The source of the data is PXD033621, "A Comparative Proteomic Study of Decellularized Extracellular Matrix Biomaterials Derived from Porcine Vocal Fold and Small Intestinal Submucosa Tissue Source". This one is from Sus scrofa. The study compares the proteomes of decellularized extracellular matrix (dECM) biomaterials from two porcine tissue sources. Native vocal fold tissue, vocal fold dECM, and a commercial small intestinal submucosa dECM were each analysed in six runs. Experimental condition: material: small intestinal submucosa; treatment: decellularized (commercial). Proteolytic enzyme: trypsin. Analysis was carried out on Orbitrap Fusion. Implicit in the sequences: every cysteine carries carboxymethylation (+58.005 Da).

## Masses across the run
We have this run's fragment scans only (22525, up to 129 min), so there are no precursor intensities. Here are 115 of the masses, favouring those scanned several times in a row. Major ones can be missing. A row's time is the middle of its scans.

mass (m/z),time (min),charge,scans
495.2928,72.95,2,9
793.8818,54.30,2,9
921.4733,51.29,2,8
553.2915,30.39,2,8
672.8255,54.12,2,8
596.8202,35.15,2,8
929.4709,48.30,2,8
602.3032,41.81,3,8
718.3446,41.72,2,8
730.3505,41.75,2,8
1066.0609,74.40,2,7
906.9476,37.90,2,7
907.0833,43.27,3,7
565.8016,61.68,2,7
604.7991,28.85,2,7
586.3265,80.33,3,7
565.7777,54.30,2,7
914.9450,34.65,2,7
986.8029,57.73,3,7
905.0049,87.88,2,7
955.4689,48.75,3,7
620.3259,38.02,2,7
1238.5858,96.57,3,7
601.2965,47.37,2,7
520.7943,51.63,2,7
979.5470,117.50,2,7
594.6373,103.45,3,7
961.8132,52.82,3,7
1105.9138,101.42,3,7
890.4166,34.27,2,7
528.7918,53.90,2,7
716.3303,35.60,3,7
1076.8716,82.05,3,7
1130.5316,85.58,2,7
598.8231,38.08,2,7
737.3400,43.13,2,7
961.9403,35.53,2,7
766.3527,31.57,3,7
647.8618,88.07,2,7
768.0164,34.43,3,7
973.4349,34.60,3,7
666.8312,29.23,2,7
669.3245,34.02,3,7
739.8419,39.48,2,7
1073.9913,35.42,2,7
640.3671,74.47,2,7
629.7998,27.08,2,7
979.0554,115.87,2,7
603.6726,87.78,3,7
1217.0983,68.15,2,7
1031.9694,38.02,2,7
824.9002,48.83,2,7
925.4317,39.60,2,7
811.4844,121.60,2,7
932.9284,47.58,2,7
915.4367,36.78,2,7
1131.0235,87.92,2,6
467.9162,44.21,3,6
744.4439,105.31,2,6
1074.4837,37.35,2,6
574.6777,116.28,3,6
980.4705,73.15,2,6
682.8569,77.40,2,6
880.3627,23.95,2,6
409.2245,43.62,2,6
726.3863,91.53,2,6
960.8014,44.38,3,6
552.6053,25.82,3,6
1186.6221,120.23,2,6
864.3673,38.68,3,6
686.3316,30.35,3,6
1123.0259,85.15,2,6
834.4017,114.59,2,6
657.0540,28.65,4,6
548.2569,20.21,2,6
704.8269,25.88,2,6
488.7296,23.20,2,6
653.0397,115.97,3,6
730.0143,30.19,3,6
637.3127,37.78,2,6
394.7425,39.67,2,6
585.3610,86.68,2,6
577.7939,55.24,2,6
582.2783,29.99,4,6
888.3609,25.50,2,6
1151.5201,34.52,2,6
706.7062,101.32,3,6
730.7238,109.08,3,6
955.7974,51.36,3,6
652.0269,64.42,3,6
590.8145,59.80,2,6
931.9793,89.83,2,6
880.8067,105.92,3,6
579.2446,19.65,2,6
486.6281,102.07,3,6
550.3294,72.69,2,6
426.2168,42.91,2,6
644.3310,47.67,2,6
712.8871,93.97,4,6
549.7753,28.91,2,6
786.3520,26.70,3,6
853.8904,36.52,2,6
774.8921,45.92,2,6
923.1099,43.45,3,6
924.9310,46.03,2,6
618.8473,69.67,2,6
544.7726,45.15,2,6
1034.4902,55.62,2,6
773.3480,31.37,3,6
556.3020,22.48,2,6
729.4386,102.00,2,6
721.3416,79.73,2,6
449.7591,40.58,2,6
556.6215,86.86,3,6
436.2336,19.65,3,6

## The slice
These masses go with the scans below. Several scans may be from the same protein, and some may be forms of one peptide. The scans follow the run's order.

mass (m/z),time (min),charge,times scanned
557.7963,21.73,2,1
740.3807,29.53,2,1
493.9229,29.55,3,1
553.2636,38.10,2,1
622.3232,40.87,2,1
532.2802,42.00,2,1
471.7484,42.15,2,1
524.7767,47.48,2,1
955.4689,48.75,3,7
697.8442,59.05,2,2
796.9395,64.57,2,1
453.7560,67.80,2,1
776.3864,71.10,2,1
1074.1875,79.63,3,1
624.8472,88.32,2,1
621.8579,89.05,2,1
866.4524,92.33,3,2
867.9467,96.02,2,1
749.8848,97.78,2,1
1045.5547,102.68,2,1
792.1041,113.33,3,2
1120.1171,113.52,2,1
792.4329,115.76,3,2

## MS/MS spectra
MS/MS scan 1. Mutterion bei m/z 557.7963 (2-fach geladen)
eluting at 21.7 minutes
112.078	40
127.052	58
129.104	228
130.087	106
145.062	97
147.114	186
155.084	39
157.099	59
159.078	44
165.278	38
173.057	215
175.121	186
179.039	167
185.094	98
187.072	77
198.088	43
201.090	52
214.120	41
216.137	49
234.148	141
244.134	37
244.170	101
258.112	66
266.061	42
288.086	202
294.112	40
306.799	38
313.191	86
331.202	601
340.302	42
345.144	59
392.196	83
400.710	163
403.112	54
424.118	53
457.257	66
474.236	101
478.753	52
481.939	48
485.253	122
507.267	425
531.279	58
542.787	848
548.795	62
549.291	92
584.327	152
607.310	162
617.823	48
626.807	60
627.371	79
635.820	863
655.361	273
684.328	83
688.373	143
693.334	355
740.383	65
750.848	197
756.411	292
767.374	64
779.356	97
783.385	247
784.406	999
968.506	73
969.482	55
Proposed sequence: RDNVVAEPSK
ID confidence: 99%
Protein: IF rod domain-containing protein (A0A8D1IC22)
Explained peaks: y1 147.114, y2 234.148, y3 331.202, y5 531.279, b4 485.253, b5 584.327, b6 655.361, b7 784.406, y1-H2O 129.104, y1-NH3 130.087, y2-H2O 216.137, y3-H2O 313.191, b7-NH3 767.374, a4 457.257, a7 756.411, prec-H2O++ 548.795, prec-NH3++ 549.291

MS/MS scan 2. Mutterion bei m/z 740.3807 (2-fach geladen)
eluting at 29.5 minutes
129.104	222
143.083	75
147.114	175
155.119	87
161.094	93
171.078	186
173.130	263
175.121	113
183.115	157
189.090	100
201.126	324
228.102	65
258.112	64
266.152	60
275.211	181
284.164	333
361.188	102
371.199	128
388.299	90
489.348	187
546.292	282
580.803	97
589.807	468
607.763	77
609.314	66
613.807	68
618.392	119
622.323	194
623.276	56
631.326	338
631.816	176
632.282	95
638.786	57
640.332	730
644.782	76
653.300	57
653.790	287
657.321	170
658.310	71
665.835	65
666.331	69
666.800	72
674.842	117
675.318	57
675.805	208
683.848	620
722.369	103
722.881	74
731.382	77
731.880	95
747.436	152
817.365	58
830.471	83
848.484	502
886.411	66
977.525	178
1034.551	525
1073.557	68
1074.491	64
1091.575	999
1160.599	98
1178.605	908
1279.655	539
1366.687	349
Proposed sequence: ISTSGGETEETLKK
ID confidence: 99%
Protein: Periostin (A0A480MR98)
Explained peaks: y1 147.114, y2 275.211, y3 388.299, y4 489.348, y5 618.392, y6 747.436, y7 848.484, y8 977.525, y9 1034.551, y10 1091.575, y10++ 546.292, y11 1178.605, y11++ 589.807, y12 1279.655, y12++ 640.332, y13 1366.687, y13++ 683.848, b2 201.126, y1-H2O 129.104, y7-H2O 830.471, y10-H2O 1073.557, y11-H2O 1160.599, y11-H2O++ 580.803, y12-H2O++ 631.326, y12-NH3++ 631.816, y13-H2O++ 674.842, b2-H2O 183.115, b3-H2O 284.164, b4-H2O 371.199, a2 173.130, prec-H2O++ 731.382, prec-NH3++ 731.880, ST-CO internal 161.094, ST-H2O internal 171.078, ST internal 189.090

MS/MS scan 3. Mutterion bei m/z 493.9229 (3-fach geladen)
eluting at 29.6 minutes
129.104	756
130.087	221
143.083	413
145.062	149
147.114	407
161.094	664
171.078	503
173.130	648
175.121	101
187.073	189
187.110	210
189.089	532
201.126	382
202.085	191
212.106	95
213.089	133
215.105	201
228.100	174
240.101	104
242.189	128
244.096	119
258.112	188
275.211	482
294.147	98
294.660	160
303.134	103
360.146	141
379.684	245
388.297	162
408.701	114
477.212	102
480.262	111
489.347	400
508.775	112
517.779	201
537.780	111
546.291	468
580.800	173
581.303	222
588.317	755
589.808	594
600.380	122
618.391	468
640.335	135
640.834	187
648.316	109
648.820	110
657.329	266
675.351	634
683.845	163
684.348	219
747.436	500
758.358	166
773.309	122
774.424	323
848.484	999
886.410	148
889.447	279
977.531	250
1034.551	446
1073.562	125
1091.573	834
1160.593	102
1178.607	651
Same neutral mass as scan 2, in a different charge state and at about the same time. Shared peaks include that scan's y8, y9, y10, y10++, y11, y11++, y12++ and y13++.
Proposed sequence: ISTSGGETEETLKK
ID confidence: 99%
Protein: Periostin (A0A480MR98)
Explained peaks: y1 147.114, y2 275.211, y3 388.297, y4 489.347, y5 618.391, y6 747.436, y7 848.484, y8 977.531, y9 1034.551, y9++ 517.779, y10 1091.573, y10++ 546.291, y11 1178.607, y11++ 589.808, y12++ 640.335, y13++ 683.845, b2 201.126, y1-H2O 129.104, y1-NH3 130.087, y5-H2O 600.380, y8-H2O++ 480.262, y9-H2O++ 508.775, y10-H2O 1073.562, y10-NH3++ 537.780, y11-H2O 1160.593, y11-H2O++ 580.800, a2 173.130, SG internal 145.062, ST-CO internal 161.094, ST-H2O internal 171.078, GE internal 187.073, ST internal 189.089, SGG internal 202.085, LK internal 242.189, GGE internal 244.096, TSGG internal 303.134, ETE internal 360.146, y11-H2O++ 13C 581.303, y12++ 13C 640.834, y13++ 13C 684.348
Likely co-fragmented peptide: VDVSPTSQR (2+), giving y1 175.121, b2 215.105, y5 588.317, y6 675.351, y7 774.424, y8 889.447

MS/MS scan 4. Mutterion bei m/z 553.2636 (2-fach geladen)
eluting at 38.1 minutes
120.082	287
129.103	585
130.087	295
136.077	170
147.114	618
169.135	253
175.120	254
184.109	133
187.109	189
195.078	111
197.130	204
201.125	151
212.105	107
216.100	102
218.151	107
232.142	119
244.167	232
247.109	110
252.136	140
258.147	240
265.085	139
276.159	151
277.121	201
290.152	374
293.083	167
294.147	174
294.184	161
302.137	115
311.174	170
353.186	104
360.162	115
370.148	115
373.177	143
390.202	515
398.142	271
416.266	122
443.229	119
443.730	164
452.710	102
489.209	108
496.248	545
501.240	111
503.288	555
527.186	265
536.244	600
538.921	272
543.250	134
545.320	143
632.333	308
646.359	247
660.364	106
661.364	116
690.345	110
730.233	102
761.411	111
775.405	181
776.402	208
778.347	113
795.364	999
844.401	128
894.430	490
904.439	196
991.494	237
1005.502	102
Proposed sequence: NPVM(diox)ELNEK
ID confidence: 90%
Protein: Interleukin enhancer binding factor 3 (ILF3, A0A8D1N1Q8)
Explained peaks: y1 147.114, y2 276.159, y3 390.202, y4 503.288, y5 632.333, y6 795.364, y7 894.430, y8 991.494, y8++ 496.248, b2 212.105, b3 311.174, y1-H2O 129.103, y1-NH3 130.087, y2-H2O 258.147, y3-NH3 373.177, b2-NH3 195.078, b3-NH3 294.147, a2 184.109, PV-CO internal 169.135, PV internal 197.130, M(diox)E internal 293.083, PVM(diox) internal 360.162, PVM(diox)E internal 489.209

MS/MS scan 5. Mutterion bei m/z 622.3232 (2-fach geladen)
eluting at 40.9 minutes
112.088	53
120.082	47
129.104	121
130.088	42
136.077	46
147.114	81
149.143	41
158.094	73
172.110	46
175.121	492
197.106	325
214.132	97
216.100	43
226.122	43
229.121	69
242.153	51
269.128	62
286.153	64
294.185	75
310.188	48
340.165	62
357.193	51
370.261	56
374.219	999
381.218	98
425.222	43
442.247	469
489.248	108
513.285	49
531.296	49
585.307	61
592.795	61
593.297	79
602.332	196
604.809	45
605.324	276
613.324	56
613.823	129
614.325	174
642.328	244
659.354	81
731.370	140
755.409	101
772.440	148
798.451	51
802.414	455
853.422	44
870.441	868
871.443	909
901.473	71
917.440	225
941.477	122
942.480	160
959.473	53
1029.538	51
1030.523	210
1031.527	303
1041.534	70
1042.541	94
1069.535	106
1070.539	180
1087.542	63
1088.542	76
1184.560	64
Proposed sequence: GRLDAELDAQR
ID confidence: 99%
Protein: IF rod domain-containing protein (A0A8D1IC22)
Explained peaks: y1 175.121, y3 374.219, y4 489.248, y5 602.332, y6 731.370, y7 802.414, y8 917.440, y9 1030.523, b2 214.132, b4 442.247, b5 513.285, b6 642.328, b7 755.409, b8 870.441, b9 941.477, b10 1069.535, y1-NH3 158.094, y2-NH3 286.153, y3-NH3 357.193, y5-NH3 585.307, b2-NH3 197.106, b3-NH3 310.188, b4-NH3 425.222, b8-NH3 853.422, prec-H2O++ 613.324, prec-NH3++ 613.823, LD internal 229.121, immonium R-NH3 112.088, prec-NH3++ 13C 614.325, b8 13C 871.443

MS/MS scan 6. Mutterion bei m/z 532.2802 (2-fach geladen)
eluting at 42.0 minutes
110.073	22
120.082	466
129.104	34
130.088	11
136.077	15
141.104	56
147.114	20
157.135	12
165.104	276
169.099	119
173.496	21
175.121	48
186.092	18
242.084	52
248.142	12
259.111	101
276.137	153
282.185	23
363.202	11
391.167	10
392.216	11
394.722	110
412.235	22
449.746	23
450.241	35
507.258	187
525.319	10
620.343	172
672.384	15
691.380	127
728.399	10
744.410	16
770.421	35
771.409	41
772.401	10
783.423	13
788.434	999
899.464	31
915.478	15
Proposed sequence: FQPAIGSTSR
ID confidence: 99%
Protein: IF rod domain-containing protein (A0A8D1IC22)
Explained peaks: y1 175.121, y3 363.202, y5 507.258, y6 620.343, y7 691.380, y8 788.434, y8++ 394.722, b2 276.137, y8-H2O 770.421, y8-NH3 771.409, y9-NH3 899.464, y9-H2O++ 449.746, y9-NH3++ 450.241, b2-NH3 259.111, a2 248.142, PA-CO internal 141.104, PA internal 169.099, PAI internal 282.185, immonium F 120.082

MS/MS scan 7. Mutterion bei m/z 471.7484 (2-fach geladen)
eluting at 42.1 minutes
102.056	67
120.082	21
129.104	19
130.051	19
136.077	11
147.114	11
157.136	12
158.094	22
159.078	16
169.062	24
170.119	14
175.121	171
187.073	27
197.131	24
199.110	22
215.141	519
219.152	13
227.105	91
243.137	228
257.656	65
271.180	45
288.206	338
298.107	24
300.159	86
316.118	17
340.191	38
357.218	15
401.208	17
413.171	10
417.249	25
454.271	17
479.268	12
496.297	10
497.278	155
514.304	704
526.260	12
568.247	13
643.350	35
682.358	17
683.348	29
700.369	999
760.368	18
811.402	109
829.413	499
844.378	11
Proposed sequence: IEGEPELR
ID confidence: 99%
Protein: Periostin (A0A480MR98)
Explained peaks: y1 175.121, y2 288.206, y3 417.249, y4 514.304, y4++ 257.656, y5 643.350, y6 700.369, y7 829.413, b2 243.137, b3 300.159, b5 526.260, y1-NH3 158.094, y2-NH3 271.180, y4-H2O 496.297, y4-NH3 497.278, y6-H2O 682.358, y6-NH3 683.348, y7-H2O 811.402, a2 215.141, EG-CO internal 159.078, EG-H2O internal 169.062, EG internal 187.073, EP-CO internal 199.110, EP internal 227.105, EGE-H2O internal 298.107, EGE internal 316.118, PEL internal 340.191, EGEP internal 413.171, immonium E 102.056

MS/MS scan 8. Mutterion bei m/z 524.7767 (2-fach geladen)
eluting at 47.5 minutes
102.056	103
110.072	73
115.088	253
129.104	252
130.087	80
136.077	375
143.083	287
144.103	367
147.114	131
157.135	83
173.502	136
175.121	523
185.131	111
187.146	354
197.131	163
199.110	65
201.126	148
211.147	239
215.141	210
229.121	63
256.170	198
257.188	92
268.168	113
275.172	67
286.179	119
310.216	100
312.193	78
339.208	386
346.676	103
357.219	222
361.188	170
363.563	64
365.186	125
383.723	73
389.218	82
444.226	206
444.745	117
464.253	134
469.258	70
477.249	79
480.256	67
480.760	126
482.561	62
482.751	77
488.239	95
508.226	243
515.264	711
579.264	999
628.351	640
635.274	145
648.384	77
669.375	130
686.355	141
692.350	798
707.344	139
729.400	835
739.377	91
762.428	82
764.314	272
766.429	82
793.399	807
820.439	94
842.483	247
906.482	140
Proposed sequence: AALTLAM(ox)ADR
ID confidence: 99%
Protein: IF rod domain-containing protein (A0A8D1IC22)
Explained peaks: y1 175.121, y3 361.188, y4 508.226, y5 579.264, y6 692.350, y6++ 346.676, y7 793.399, y8 906.482, b2 143.083, b3 256.170, b4 357.219, y4-CH4SO 444.226, y5-CH4SO 515.264, y6-CH4SO 628.351, y7-CH4SO 729.400, y8-CH4SO 842.483, y8-H2O++ 444.745, y9-H2O++ 480.256, b4-H2O 339.208, a2 115.088, ALT-H2O internal 268.168, ALT internal 286.179

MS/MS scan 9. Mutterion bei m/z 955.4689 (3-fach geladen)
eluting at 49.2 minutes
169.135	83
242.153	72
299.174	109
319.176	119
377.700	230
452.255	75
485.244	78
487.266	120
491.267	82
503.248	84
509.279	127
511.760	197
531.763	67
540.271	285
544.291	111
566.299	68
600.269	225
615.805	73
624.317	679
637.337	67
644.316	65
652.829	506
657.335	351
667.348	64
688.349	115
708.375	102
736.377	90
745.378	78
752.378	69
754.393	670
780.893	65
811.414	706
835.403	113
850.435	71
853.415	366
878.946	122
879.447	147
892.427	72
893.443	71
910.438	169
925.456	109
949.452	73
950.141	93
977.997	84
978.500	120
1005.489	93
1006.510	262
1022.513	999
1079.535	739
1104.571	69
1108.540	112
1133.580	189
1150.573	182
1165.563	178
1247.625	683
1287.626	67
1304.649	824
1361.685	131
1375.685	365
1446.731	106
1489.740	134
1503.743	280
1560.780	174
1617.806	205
Proposed sequence: unknown

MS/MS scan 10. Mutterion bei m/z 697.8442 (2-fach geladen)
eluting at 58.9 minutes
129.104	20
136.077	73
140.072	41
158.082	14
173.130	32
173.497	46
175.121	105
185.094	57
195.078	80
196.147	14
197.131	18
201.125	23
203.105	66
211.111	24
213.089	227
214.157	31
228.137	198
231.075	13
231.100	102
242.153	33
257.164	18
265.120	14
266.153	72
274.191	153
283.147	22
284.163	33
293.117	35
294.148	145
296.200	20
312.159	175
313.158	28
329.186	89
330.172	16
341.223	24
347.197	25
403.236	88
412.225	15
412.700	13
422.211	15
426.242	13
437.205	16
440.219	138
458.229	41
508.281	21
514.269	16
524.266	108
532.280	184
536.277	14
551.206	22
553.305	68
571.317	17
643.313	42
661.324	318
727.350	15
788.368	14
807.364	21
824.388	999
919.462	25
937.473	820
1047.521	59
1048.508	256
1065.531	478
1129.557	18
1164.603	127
Proposed sequence: ETVQLYEEEVR
ID confidence: 99%
Protein: IF rod domain-containing protein (A0A8D1IC22)
Explained peaks: y1 175.121, y2 274.191, y3 403.236, y4 532.280, y5 661.324, y6 824.388, y6++ 412.700, y7 937.473, y8 1065.531, y9 1164.603, b2 231.100, b3 330.172, b4 458.229, b5 571.317, y2-NH3 257.164, y4-H2O 514.269, y5-H2O 643.313, y6-NH3 807.364, y7-H2O 919.462, y8-H2O 1047.521, y8-NH3 1048.508, y8-H2O++ 524.266, b2-H2O 213.089, b3-H2O 312.159, b4-H2O 440.219, b5-H2O 553.305, a2 203.105, TV-CO internal 173.130, TV internal 201.125, QL-CO internal 214.157, VQ internal 228.137, QL internal 242.153, YE-CO internal 265.120, YE internal 293.117, TVQ internal 329.186, VQL internal 341.223, YEEE internal 551.206, immonium Y 136.077

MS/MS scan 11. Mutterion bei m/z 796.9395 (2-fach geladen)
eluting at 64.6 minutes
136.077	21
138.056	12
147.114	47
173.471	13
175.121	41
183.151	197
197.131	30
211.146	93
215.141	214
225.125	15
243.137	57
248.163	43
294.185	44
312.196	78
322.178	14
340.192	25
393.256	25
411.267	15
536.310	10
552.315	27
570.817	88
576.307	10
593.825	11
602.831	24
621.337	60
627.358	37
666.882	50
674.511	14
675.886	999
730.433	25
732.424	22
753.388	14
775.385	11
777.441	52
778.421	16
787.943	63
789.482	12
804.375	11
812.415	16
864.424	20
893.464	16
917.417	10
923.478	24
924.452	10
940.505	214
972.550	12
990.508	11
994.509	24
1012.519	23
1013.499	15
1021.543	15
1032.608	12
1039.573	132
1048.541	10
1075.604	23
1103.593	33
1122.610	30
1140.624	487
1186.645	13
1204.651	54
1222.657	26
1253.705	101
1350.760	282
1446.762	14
Proposed sequence: EIPITVYRPM(diox)ITK
ID confidence: 90%
Protein: a variant or close relative of Periostin (A0A480MR98)
Explained peaks: y1 147.114, y2 248.163, y5 621.337, y6 777.441, y7 940.505, y8 1039.573, y9 1140.624, y9++ 570.817, y10 1253.705, y10++ 627.358, y11 1350.760, y11++ 675.886, y12++ 732.424, b2 243.137, b3 340.192, b8 972.550, b12 1446.762, y7-NH3 923.478, y9-H2O 1122.610, y11-H2O++ 666.882, b2-H2O 225.125, b3-H2O 322.178, b5-H2O 536.310, a2 215.141, a3 312.196, prec-H2O++ 787.943, IP-CO internal 183.151, IP internal 211.146, PITV internal 411.267, PITVYR internal 730.433, immonium Y 136.077

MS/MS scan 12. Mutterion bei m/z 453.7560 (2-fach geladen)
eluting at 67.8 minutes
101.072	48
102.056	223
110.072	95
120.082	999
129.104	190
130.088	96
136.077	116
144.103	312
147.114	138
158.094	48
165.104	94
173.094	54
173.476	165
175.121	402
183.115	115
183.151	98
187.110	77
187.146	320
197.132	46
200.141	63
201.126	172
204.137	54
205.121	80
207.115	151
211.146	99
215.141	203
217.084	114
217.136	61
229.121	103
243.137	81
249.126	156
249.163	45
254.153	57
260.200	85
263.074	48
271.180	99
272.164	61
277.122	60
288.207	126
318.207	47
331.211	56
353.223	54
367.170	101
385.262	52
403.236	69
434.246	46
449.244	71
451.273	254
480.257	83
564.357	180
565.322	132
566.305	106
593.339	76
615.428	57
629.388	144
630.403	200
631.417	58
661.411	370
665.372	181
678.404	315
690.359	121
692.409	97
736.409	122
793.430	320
Proposed sequence: IDLNYLR
ID confidence: 75%
Also possible: anything else 25%
Explained peaks: y1 175.121, y2 288.207, y3 451.273, y4 565.322, y5 678.404, y6 793.430, b2 229.121, y1-NH3 158.094, y2-NH3 271.180, y3-NH3 434.246, a2 201.126, immonium Y 136.077

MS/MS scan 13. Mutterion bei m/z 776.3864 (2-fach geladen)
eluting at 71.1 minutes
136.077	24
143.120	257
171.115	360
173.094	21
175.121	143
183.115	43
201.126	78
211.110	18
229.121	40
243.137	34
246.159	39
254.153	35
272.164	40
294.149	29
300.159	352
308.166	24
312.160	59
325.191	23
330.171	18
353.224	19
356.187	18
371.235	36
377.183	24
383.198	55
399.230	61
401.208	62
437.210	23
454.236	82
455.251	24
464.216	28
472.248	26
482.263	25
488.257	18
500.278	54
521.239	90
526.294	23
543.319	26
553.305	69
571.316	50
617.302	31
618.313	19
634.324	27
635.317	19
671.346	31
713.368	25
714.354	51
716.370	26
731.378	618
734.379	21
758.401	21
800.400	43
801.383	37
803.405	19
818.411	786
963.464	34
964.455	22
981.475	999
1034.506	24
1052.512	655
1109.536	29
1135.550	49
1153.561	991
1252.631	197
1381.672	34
Proposed sequence: GLEVTAYSPLGSSDR
ID confidence: 99%
Protein: Aldo-keto reductase family 1 member A1 (AKR1A1, P50578)
Explained peaks: y1 175.121, y3 377.183, y4 464.216, y5 521.239, y6 634.324, y7 731.378, y8 818.411, y9 981.475, y10 1052.512, y11 1153.561, y12 1252.631, y13 1381.672, b2 171.115, b3 300.159, b4 399.230, b5 500.278, b6 571.316, b7 734.379, y6-NH3 617.302, y7-H2O 713.368, y7-NH3 714.354, y8-H2O 800.400, y8-NH3 801.383, y9-H2O 963.464, y9-NH3 964.455, y10-H2O 1034.506, y11-H2O 1135.550, y12-NH3++ 618.313, b5-H2O 482.263, b6-H2O 553.305, b7-H2O 716.370, b8-H2O 803.405, a2 143.120, a3 272.164, a4 371.235, a6 543.319, TA internal 173.094, VT-H2O internal 183.115, VT internal 201.126, EV-H2O internal 211.110, EV internal 229.121, LE internal 243.137, EVT-H2O internal 312.160, EVT internal 330.171, EVTA internal 401.208, immonium Y 136.077

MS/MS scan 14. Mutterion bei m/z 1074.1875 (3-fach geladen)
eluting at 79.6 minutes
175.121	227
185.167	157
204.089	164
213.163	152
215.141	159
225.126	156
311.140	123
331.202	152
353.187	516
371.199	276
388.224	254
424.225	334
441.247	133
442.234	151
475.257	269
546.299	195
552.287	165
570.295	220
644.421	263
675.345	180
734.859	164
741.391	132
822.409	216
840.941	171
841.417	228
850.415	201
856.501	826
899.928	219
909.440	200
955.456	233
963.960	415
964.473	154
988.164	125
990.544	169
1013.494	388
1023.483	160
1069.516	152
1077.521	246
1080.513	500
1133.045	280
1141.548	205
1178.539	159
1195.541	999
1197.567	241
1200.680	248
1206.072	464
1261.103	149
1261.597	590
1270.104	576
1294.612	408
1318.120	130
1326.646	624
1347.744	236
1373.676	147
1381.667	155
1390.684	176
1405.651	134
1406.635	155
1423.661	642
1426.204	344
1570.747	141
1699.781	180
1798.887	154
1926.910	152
Proposed sequence: unknown

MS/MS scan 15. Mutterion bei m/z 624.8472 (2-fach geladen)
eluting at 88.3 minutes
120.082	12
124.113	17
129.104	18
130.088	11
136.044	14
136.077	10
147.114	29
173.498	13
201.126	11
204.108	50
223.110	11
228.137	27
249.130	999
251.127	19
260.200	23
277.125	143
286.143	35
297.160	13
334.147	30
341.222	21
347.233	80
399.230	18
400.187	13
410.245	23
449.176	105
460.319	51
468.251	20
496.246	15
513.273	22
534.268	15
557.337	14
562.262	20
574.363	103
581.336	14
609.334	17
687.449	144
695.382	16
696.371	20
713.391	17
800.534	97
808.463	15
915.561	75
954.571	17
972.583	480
Proposed sequence: M(diox)IGDIINLSLK
ID confidence: 85%
Also possible: anything else 15%
Protein: IF rod domain-containing protein (A0A8D1IC22)
Explained peaks: y1 147.114, y2 260.200, y3 347.233, y4 460.319, y5 574.363, y6 687.449, y7 800.534, y8 915.561, y9 972.583, b2 277.125, b3 334.147, b4 449.176, b5 562.262, y1-H2O 129.104, y1-NH3 130.088, y5-NH3 557.337, y9-H2O 954.571, a1 136.044, a2 249.130, a5 534.268, LS internal 201.126, IN internal 228.137, IGD internal 286.143, IIN internal 341.222, IGDI internal 399.230

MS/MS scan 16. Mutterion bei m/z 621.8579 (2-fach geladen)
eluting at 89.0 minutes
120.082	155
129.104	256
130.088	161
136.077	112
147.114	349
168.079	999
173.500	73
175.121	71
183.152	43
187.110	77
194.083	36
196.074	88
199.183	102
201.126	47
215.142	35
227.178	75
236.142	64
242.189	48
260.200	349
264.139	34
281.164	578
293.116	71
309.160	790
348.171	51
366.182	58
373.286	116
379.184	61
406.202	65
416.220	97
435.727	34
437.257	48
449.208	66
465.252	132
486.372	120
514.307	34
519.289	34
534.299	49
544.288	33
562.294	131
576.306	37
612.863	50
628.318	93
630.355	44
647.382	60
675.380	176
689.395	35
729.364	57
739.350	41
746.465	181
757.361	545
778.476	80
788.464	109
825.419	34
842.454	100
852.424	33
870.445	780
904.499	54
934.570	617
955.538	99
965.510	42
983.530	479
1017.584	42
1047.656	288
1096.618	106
Proposed sequence: VEWVNELILK
ID confidence: 95%
Protein: Alpha-2,8-sialyltransferase 8B (ST8SIA2, M1FW61)
Explained peaks: y1 147.114, y2 260.200, y3 373.286, y4 486.372, b5 628.318, b6 757.361, b7 870.445, b8 983.530, b9 1096.618, y1-H2O 129.104, y1-NH3 130.088, y2-H2O 242.189, b6-H2O 739.350, a2 201.126, a6 729.364, a7 842.454, a8 955.538, prec-H2O++ 612.863

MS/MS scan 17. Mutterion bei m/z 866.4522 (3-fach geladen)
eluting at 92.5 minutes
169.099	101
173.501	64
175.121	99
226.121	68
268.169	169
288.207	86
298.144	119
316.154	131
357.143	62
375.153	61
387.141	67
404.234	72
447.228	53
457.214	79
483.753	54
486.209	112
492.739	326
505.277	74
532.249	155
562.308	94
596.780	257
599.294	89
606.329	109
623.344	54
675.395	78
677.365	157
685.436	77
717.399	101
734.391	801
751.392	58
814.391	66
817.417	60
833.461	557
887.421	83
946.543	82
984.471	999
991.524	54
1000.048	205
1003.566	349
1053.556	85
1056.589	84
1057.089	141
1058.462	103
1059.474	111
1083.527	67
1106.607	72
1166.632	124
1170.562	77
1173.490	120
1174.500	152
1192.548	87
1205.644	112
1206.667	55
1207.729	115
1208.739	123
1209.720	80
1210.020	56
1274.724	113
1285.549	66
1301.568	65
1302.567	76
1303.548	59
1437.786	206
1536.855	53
Proposed sequence: GCPAVLPIDHVYGTLGIVGATTTQR
ID confidence: 99%
Protein: Periostin (A0A480MR98)
Explained peaks: y1 175.121, y3 404.234, y4 505.277, y5 606.329, y6 677.365, y7 734.391, y8 833.461, y9 946.543, y10 1003.566, y13 1274.724, y14 1437.786, y15 1536.855, y19++ 1000.048, y20++ 1056.589, b4 387.141, b5 486.209, b6 599.294, y19-NH3++ 991.524, b16-H2O++ 817.417, PAV internal 268.169, PIDHV internal 562.308, y20++ 13C 1057.089

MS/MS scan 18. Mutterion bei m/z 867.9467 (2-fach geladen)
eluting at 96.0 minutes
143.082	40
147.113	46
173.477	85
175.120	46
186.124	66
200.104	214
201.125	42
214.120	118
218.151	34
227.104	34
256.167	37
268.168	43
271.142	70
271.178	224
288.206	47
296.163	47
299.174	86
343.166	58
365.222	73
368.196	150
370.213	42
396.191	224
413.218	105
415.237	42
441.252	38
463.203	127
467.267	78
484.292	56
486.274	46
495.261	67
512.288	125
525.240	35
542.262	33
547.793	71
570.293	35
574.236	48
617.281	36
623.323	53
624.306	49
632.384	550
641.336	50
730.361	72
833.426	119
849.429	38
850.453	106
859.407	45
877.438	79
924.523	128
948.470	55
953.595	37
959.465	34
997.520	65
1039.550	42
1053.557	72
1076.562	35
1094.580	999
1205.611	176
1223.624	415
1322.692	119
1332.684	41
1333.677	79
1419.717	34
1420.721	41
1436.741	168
Proposed sequence: AAGVNVEPFW(diox)PGLFAK
ID confidence: 90%
Protein: Large ribosomal subunit protein P1 (RPLP1, A0A8D1T1M4)
Explained peaks: y1 147.113, y2 218.151, y3 365.222, y6 632.384, y7 850.453, y8 997.520, y9 1094.580, y9++ 547.793, y10 1223.624, y11 1322.692, y12 1436.741, b2 143.082, b3 200.104, b4 299.174, b5 413.218, b6 512.288, b7 641.336, y2-NH3 201.125, y7-NH3 833.426, y10-H2O 1205.611, y12-NH3 1419.717, b5-NH3 396.191, b6-NH3 495.261, b7-H2O 623.323, b7-NH3 624.306, a4 271.178, a6 484.292, VN-CO internal 186.124, VN internal 214.120, EP internal 227.104, PGL internal 268.168, GVN internal 271.142, NVE internal 343.166, GVNV internal 370.213, PGLF internal 415.237, PFW(diox) internal 463.203, PGLFA internal 486.274, PFW(diox)PG internal 617.281, PFW(diox)PGL internal 730.361, y12-NH3 13C 1420.721

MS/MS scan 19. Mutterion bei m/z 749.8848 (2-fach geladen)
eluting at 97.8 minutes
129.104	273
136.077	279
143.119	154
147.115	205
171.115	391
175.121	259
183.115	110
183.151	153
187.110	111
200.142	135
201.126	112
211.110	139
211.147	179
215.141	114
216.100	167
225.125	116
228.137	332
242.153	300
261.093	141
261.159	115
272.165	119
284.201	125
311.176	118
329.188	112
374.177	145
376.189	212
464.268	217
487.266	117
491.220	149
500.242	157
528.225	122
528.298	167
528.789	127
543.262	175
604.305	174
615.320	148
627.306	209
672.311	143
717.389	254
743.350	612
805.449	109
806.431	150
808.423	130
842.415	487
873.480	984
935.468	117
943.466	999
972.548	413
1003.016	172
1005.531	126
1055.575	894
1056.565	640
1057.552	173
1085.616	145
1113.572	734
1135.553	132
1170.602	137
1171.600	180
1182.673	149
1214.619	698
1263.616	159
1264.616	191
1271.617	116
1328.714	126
Proposed sequence: LNTDP(ox)M(ox)LLQFFK
ID confidence: 35%
Also possible: anything else 65%
Protein: Ubiquitin carboxyl-terminal hydrolase 7 (USP7, F1RKZ6), if the peptide is right
Explained peaks: y1 147.115, y8 1055.575, y9 1170.602, b2 228.137, b3 329.188, y1-H2O 129.104, b2-NH3 211.110, b3-H2O 311.176, a2 200.142, y9 13C 1171.600

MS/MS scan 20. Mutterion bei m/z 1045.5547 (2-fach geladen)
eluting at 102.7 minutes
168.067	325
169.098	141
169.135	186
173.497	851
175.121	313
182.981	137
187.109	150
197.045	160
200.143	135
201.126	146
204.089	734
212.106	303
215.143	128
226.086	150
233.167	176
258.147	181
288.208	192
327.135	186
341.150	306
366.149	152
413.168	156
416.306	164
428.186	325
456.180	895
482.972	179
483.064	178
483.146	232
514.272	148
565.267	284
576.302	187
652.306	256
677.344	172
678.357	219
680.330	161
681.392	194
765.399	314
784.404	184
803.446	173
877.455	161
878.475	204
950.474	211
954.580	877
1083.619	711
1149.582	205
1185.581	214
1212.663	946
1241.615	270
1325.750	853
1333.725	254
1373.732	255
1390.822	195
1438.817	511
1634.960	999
Proposed sequence: DPNEPVLLEEPVVQALAEK
ID confidence: 90%
Protein: Aldo-keto reductase family 1 member A1 (AKR1A1, P50578)
Explained peaks: y9 954.580, y10 1083.619, y11 1212.663, y12 1325.750, y15 1634.960, b3 327.135, b4 456.180, b6 652.306, b8 878.475, y2-H2O 258.147, a4 428.186, PN internal 212.106, PNE internal 341.150, PVLLEE internal 681.392

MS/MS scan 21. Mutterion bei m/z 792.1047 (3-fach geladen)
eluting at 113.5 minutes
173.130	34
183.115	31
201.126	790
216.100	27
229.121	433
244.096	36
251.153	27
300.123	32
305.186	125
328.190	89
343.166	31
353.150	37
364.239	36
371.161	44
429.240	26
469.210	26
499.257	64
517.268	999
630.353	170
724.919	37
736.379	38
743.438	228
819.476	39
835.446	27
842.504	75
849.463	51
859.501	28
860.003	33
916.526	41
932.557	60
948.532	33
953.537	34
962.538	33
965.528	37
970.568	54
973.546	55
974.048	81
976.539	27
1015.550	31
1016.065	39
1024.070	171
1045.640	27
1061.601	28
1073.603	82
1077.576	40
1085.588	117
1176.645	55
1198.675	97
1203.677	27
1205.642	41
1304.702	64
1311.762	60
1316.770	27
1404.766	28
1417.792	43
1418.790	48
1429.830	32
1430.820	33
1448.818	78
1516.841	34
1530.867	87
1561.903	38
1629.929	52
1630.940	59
Proposed sequence: DIVTNNGVIHLIDQVLIPDSAK
ID confidence: 99%
Protein: Periostin (A0A480MR98)
Explained peaks: y3 305.186, y5 517.268, y6 630.353, y7 743.438, y8 842.504, y9 970.568, y10 1085.588, y11 1198.675, y12 1311.762, y13 1448.818, y13++ 724.919, y14 1561.903, y16++ 859.501, y17++ 916.526, y18++ 973.546, y19++ 1024.070, y20++ 1073.603, b2 229.121, b3 328.190, b4 429.240, b11 1176.645, b13 1404.766, y5-H2O 499.257, y9-NH3 953.537, y13-H2O 1430.820, y19-NH3++ 1015.550, a2 201.126, TN internal 216.100, DQ internal 244.096, IH internal 251.153, PDS internal 300.123, DQV internal 343.166, IHL internal 364.239, PDSA internal 371.161, y16++ 13C 860.003, y18++ 13C 974.048

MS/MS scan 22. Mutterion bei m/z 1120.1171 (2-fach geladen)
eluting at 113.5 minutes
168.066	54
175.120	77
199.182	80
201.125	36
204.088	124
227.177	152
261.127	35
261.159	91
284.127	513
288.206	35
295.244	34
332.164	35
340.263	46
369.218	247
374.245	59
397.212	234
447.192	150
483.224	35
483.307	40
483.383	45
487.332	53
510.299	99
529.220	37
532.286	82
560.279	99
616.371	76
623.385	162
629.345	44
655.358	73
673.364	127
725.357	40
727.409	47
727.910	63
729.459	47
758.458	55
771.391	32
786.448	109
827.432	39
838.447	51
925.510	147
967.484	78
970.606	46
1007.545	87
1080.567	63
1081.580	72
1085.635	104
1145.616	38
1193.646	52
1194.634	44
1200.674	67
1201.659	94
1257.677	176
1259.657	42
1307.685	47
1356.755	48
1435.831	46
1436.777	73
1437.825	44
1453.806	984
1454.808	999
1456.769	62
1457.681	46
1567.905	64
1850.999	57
Proposed sequence: LLYPADIPVGN(deam)DQLLEILNK
ID confidence: 98%
Protein: Periostin (A0A480MR98)
Explained peaks: y2 261.159, y3 374.245, y4 487.332, y5 616.371, y6 729.459, y8 970.606, y9 1085.635, y10 1200.674, y11 1257.677, y11++ 629.345, y12 1356.755, y13 1453.806, y13++ 727.409, y17++ 925.510, b2 227.177, b6 673.364, b7 786.448, y13-NH3 1436.777, b6-H2O 655.358, a2 199.182, a7 758.458, PAD internal 284.127, YPA internal 332.164, PADI internal 397.212, YPAD internal 447.192, y13++ 13C 727.910, y13 13C 1454.808

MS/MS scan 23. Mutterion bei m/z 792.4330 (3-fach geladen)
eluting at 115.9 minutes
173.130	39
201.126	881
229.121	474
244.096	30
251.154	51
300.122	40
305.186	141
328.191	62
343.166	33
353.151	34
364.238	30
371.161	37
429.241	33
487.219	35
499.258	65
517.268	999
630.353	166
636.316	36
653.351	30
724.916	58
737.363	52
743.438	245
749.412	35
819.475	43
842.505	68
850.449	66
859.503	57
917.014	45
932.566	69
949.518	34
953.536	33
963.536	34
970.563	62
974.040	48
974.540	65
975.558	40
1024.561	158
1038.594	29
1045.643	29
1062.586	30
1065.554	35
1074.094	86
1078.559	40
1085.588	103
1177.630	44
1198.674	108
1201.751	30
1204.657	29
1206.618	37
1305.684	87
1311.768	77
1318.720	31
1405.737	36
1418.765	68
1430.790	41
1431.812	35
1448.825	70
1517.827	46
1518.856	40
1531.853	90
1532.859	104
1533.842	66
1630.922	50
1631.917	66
Compared with scan 21, this peptide measures about 0.98 Da heavier. Shared peaks include scan 21's y8, y9, y10, y11, y12, y13, y13++ and y16++. Shifted by that mass, divided by the ion's charge: that scan's b11 to 1177.630, b13 to 1405.737, y17++ to 917.014, y18++ to 974.040, y19++ to 1024.561.
Proposed sequence: DIVTNN(deam)GVIHLIDQVLIPDSAK
ID confidence: 95%
Protein: Periostin (A0A480MR98)
Explained peaks: y3 305.186, y5 517.268, y6 630.353, y7 743.438, y8 842.505, y9 970.563, y10 1085.588, y11 1198.674, y12 1311.768, y13 1448.825, y13++ 724.916, y16++ 859.503, y17++ 917.014, y18++ 974.040, y19++ 1024.561, y20++ 1074.094, b2 229.121, b3 328.191, b4 429.241, b11 1177.630, b13 1405.737, y5-H2O 499.258, y9-NH3 953.536, y13-NH3 1431.812, a2 201.126, DQ internal 244.096, IH internal 251.154, PDS internal 300.122, DQV internal 343.166, IHL internal 364.238, PDSA internal 371.161, y18++ 13C 974.540

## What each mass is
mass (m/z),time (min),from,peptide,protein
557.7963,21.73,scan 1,RDNVVAEPSK,IF rod domain-containing protein (A0A8D1IC22)
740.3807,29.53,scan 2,ISTSGGETEETLKK,Periostin (A0A480MR98)
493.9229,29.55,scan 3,ISTSGGETEETLKK,Periostin (A0A480MR98)
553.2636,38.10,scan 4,NPVM(diox)ELNEK,ILF3
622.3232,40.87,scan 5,GRLDAELDAQR,IF rod domain-containing protein (A0A8D1IC22)
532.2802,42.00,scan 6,FQPAIGSTSR,IF rod domain-containing protein (A0A8D1IC22)
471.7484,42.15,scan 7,IEGEPELR,Periostin (A0A480MR98)
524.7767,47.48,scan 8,AALTLAM(ox)ADR,IF rod domain-containing protein (A0A8D1IC22)
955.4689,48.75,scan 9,no label,-
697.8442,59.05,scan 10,ETVQLYEEEVR,IF rod domain-containing protein (A0A8D1IC22)
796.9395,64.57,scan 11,EIPITVYRPM(diox)ITK,a variant or close relative of Periostin (A0A480MR98)
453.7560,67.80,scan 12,IDLNYLR (uncertain),-
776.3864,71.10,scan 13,GLEVTAYSPLGSSDR,AKR1A1
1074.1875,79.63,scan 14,no label,-
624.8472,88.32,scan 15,M(diox)IGDIINLSLK,IF rod domain-containing protein (A0A8D1IC22)
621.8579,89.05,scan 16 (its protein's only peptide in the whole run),VEWVNELILK,ST8SIA2 (rests on one peptide)
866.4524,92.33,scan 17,GCPAVLPIDHVYGTLGIVGATTTQR,Periostin (A0A480MR98)
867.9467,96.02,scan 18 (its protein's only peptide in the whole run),AAGVNVEPFW(diox)PGLFAK,RPLP1 (rests on one peptide)
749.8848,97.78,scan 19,LNTDP(ox)M(ox)LLQFFK (only a guess),"USP7, if the peptide is right"
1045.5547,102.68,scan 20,DPNEPVLLEEPVVQALAEK,AKR1A1
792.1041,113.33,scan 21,DIVTNNGVIHLIDQVLIPDSAK,Periostin (A0A480MR98)
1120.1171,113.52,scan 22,LLYPADIPVGN(deam)DQLLEILNK,Periostin (A0A480MR98)
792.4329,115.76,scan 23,DIVTNN(deam)GVIHLIDQVLIPDSAK,Periostin (A0A480MR98)

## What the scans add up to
- Scans 1, 5, 6, 8, 10 and 15: 6 peptides of IF rod domain-containing protein (A0A8D1IC22). These scans cover residues 107-117, 197-207, 281-290, 376-385, 465-474 and 715-725 of its 1561 residues.
- Scans 2, 3, 7, 11, 17, 21, 22 and 23: 6 peptides of Periostin (A0A480MR98) or of its close relatives.
- Scans 13 and 20: 2 peptides of Aldo-keto reductase family 1 member A1 (AKR1A1, P50578). These scans cover residues 204-218 and 222-240 of its 325 residues.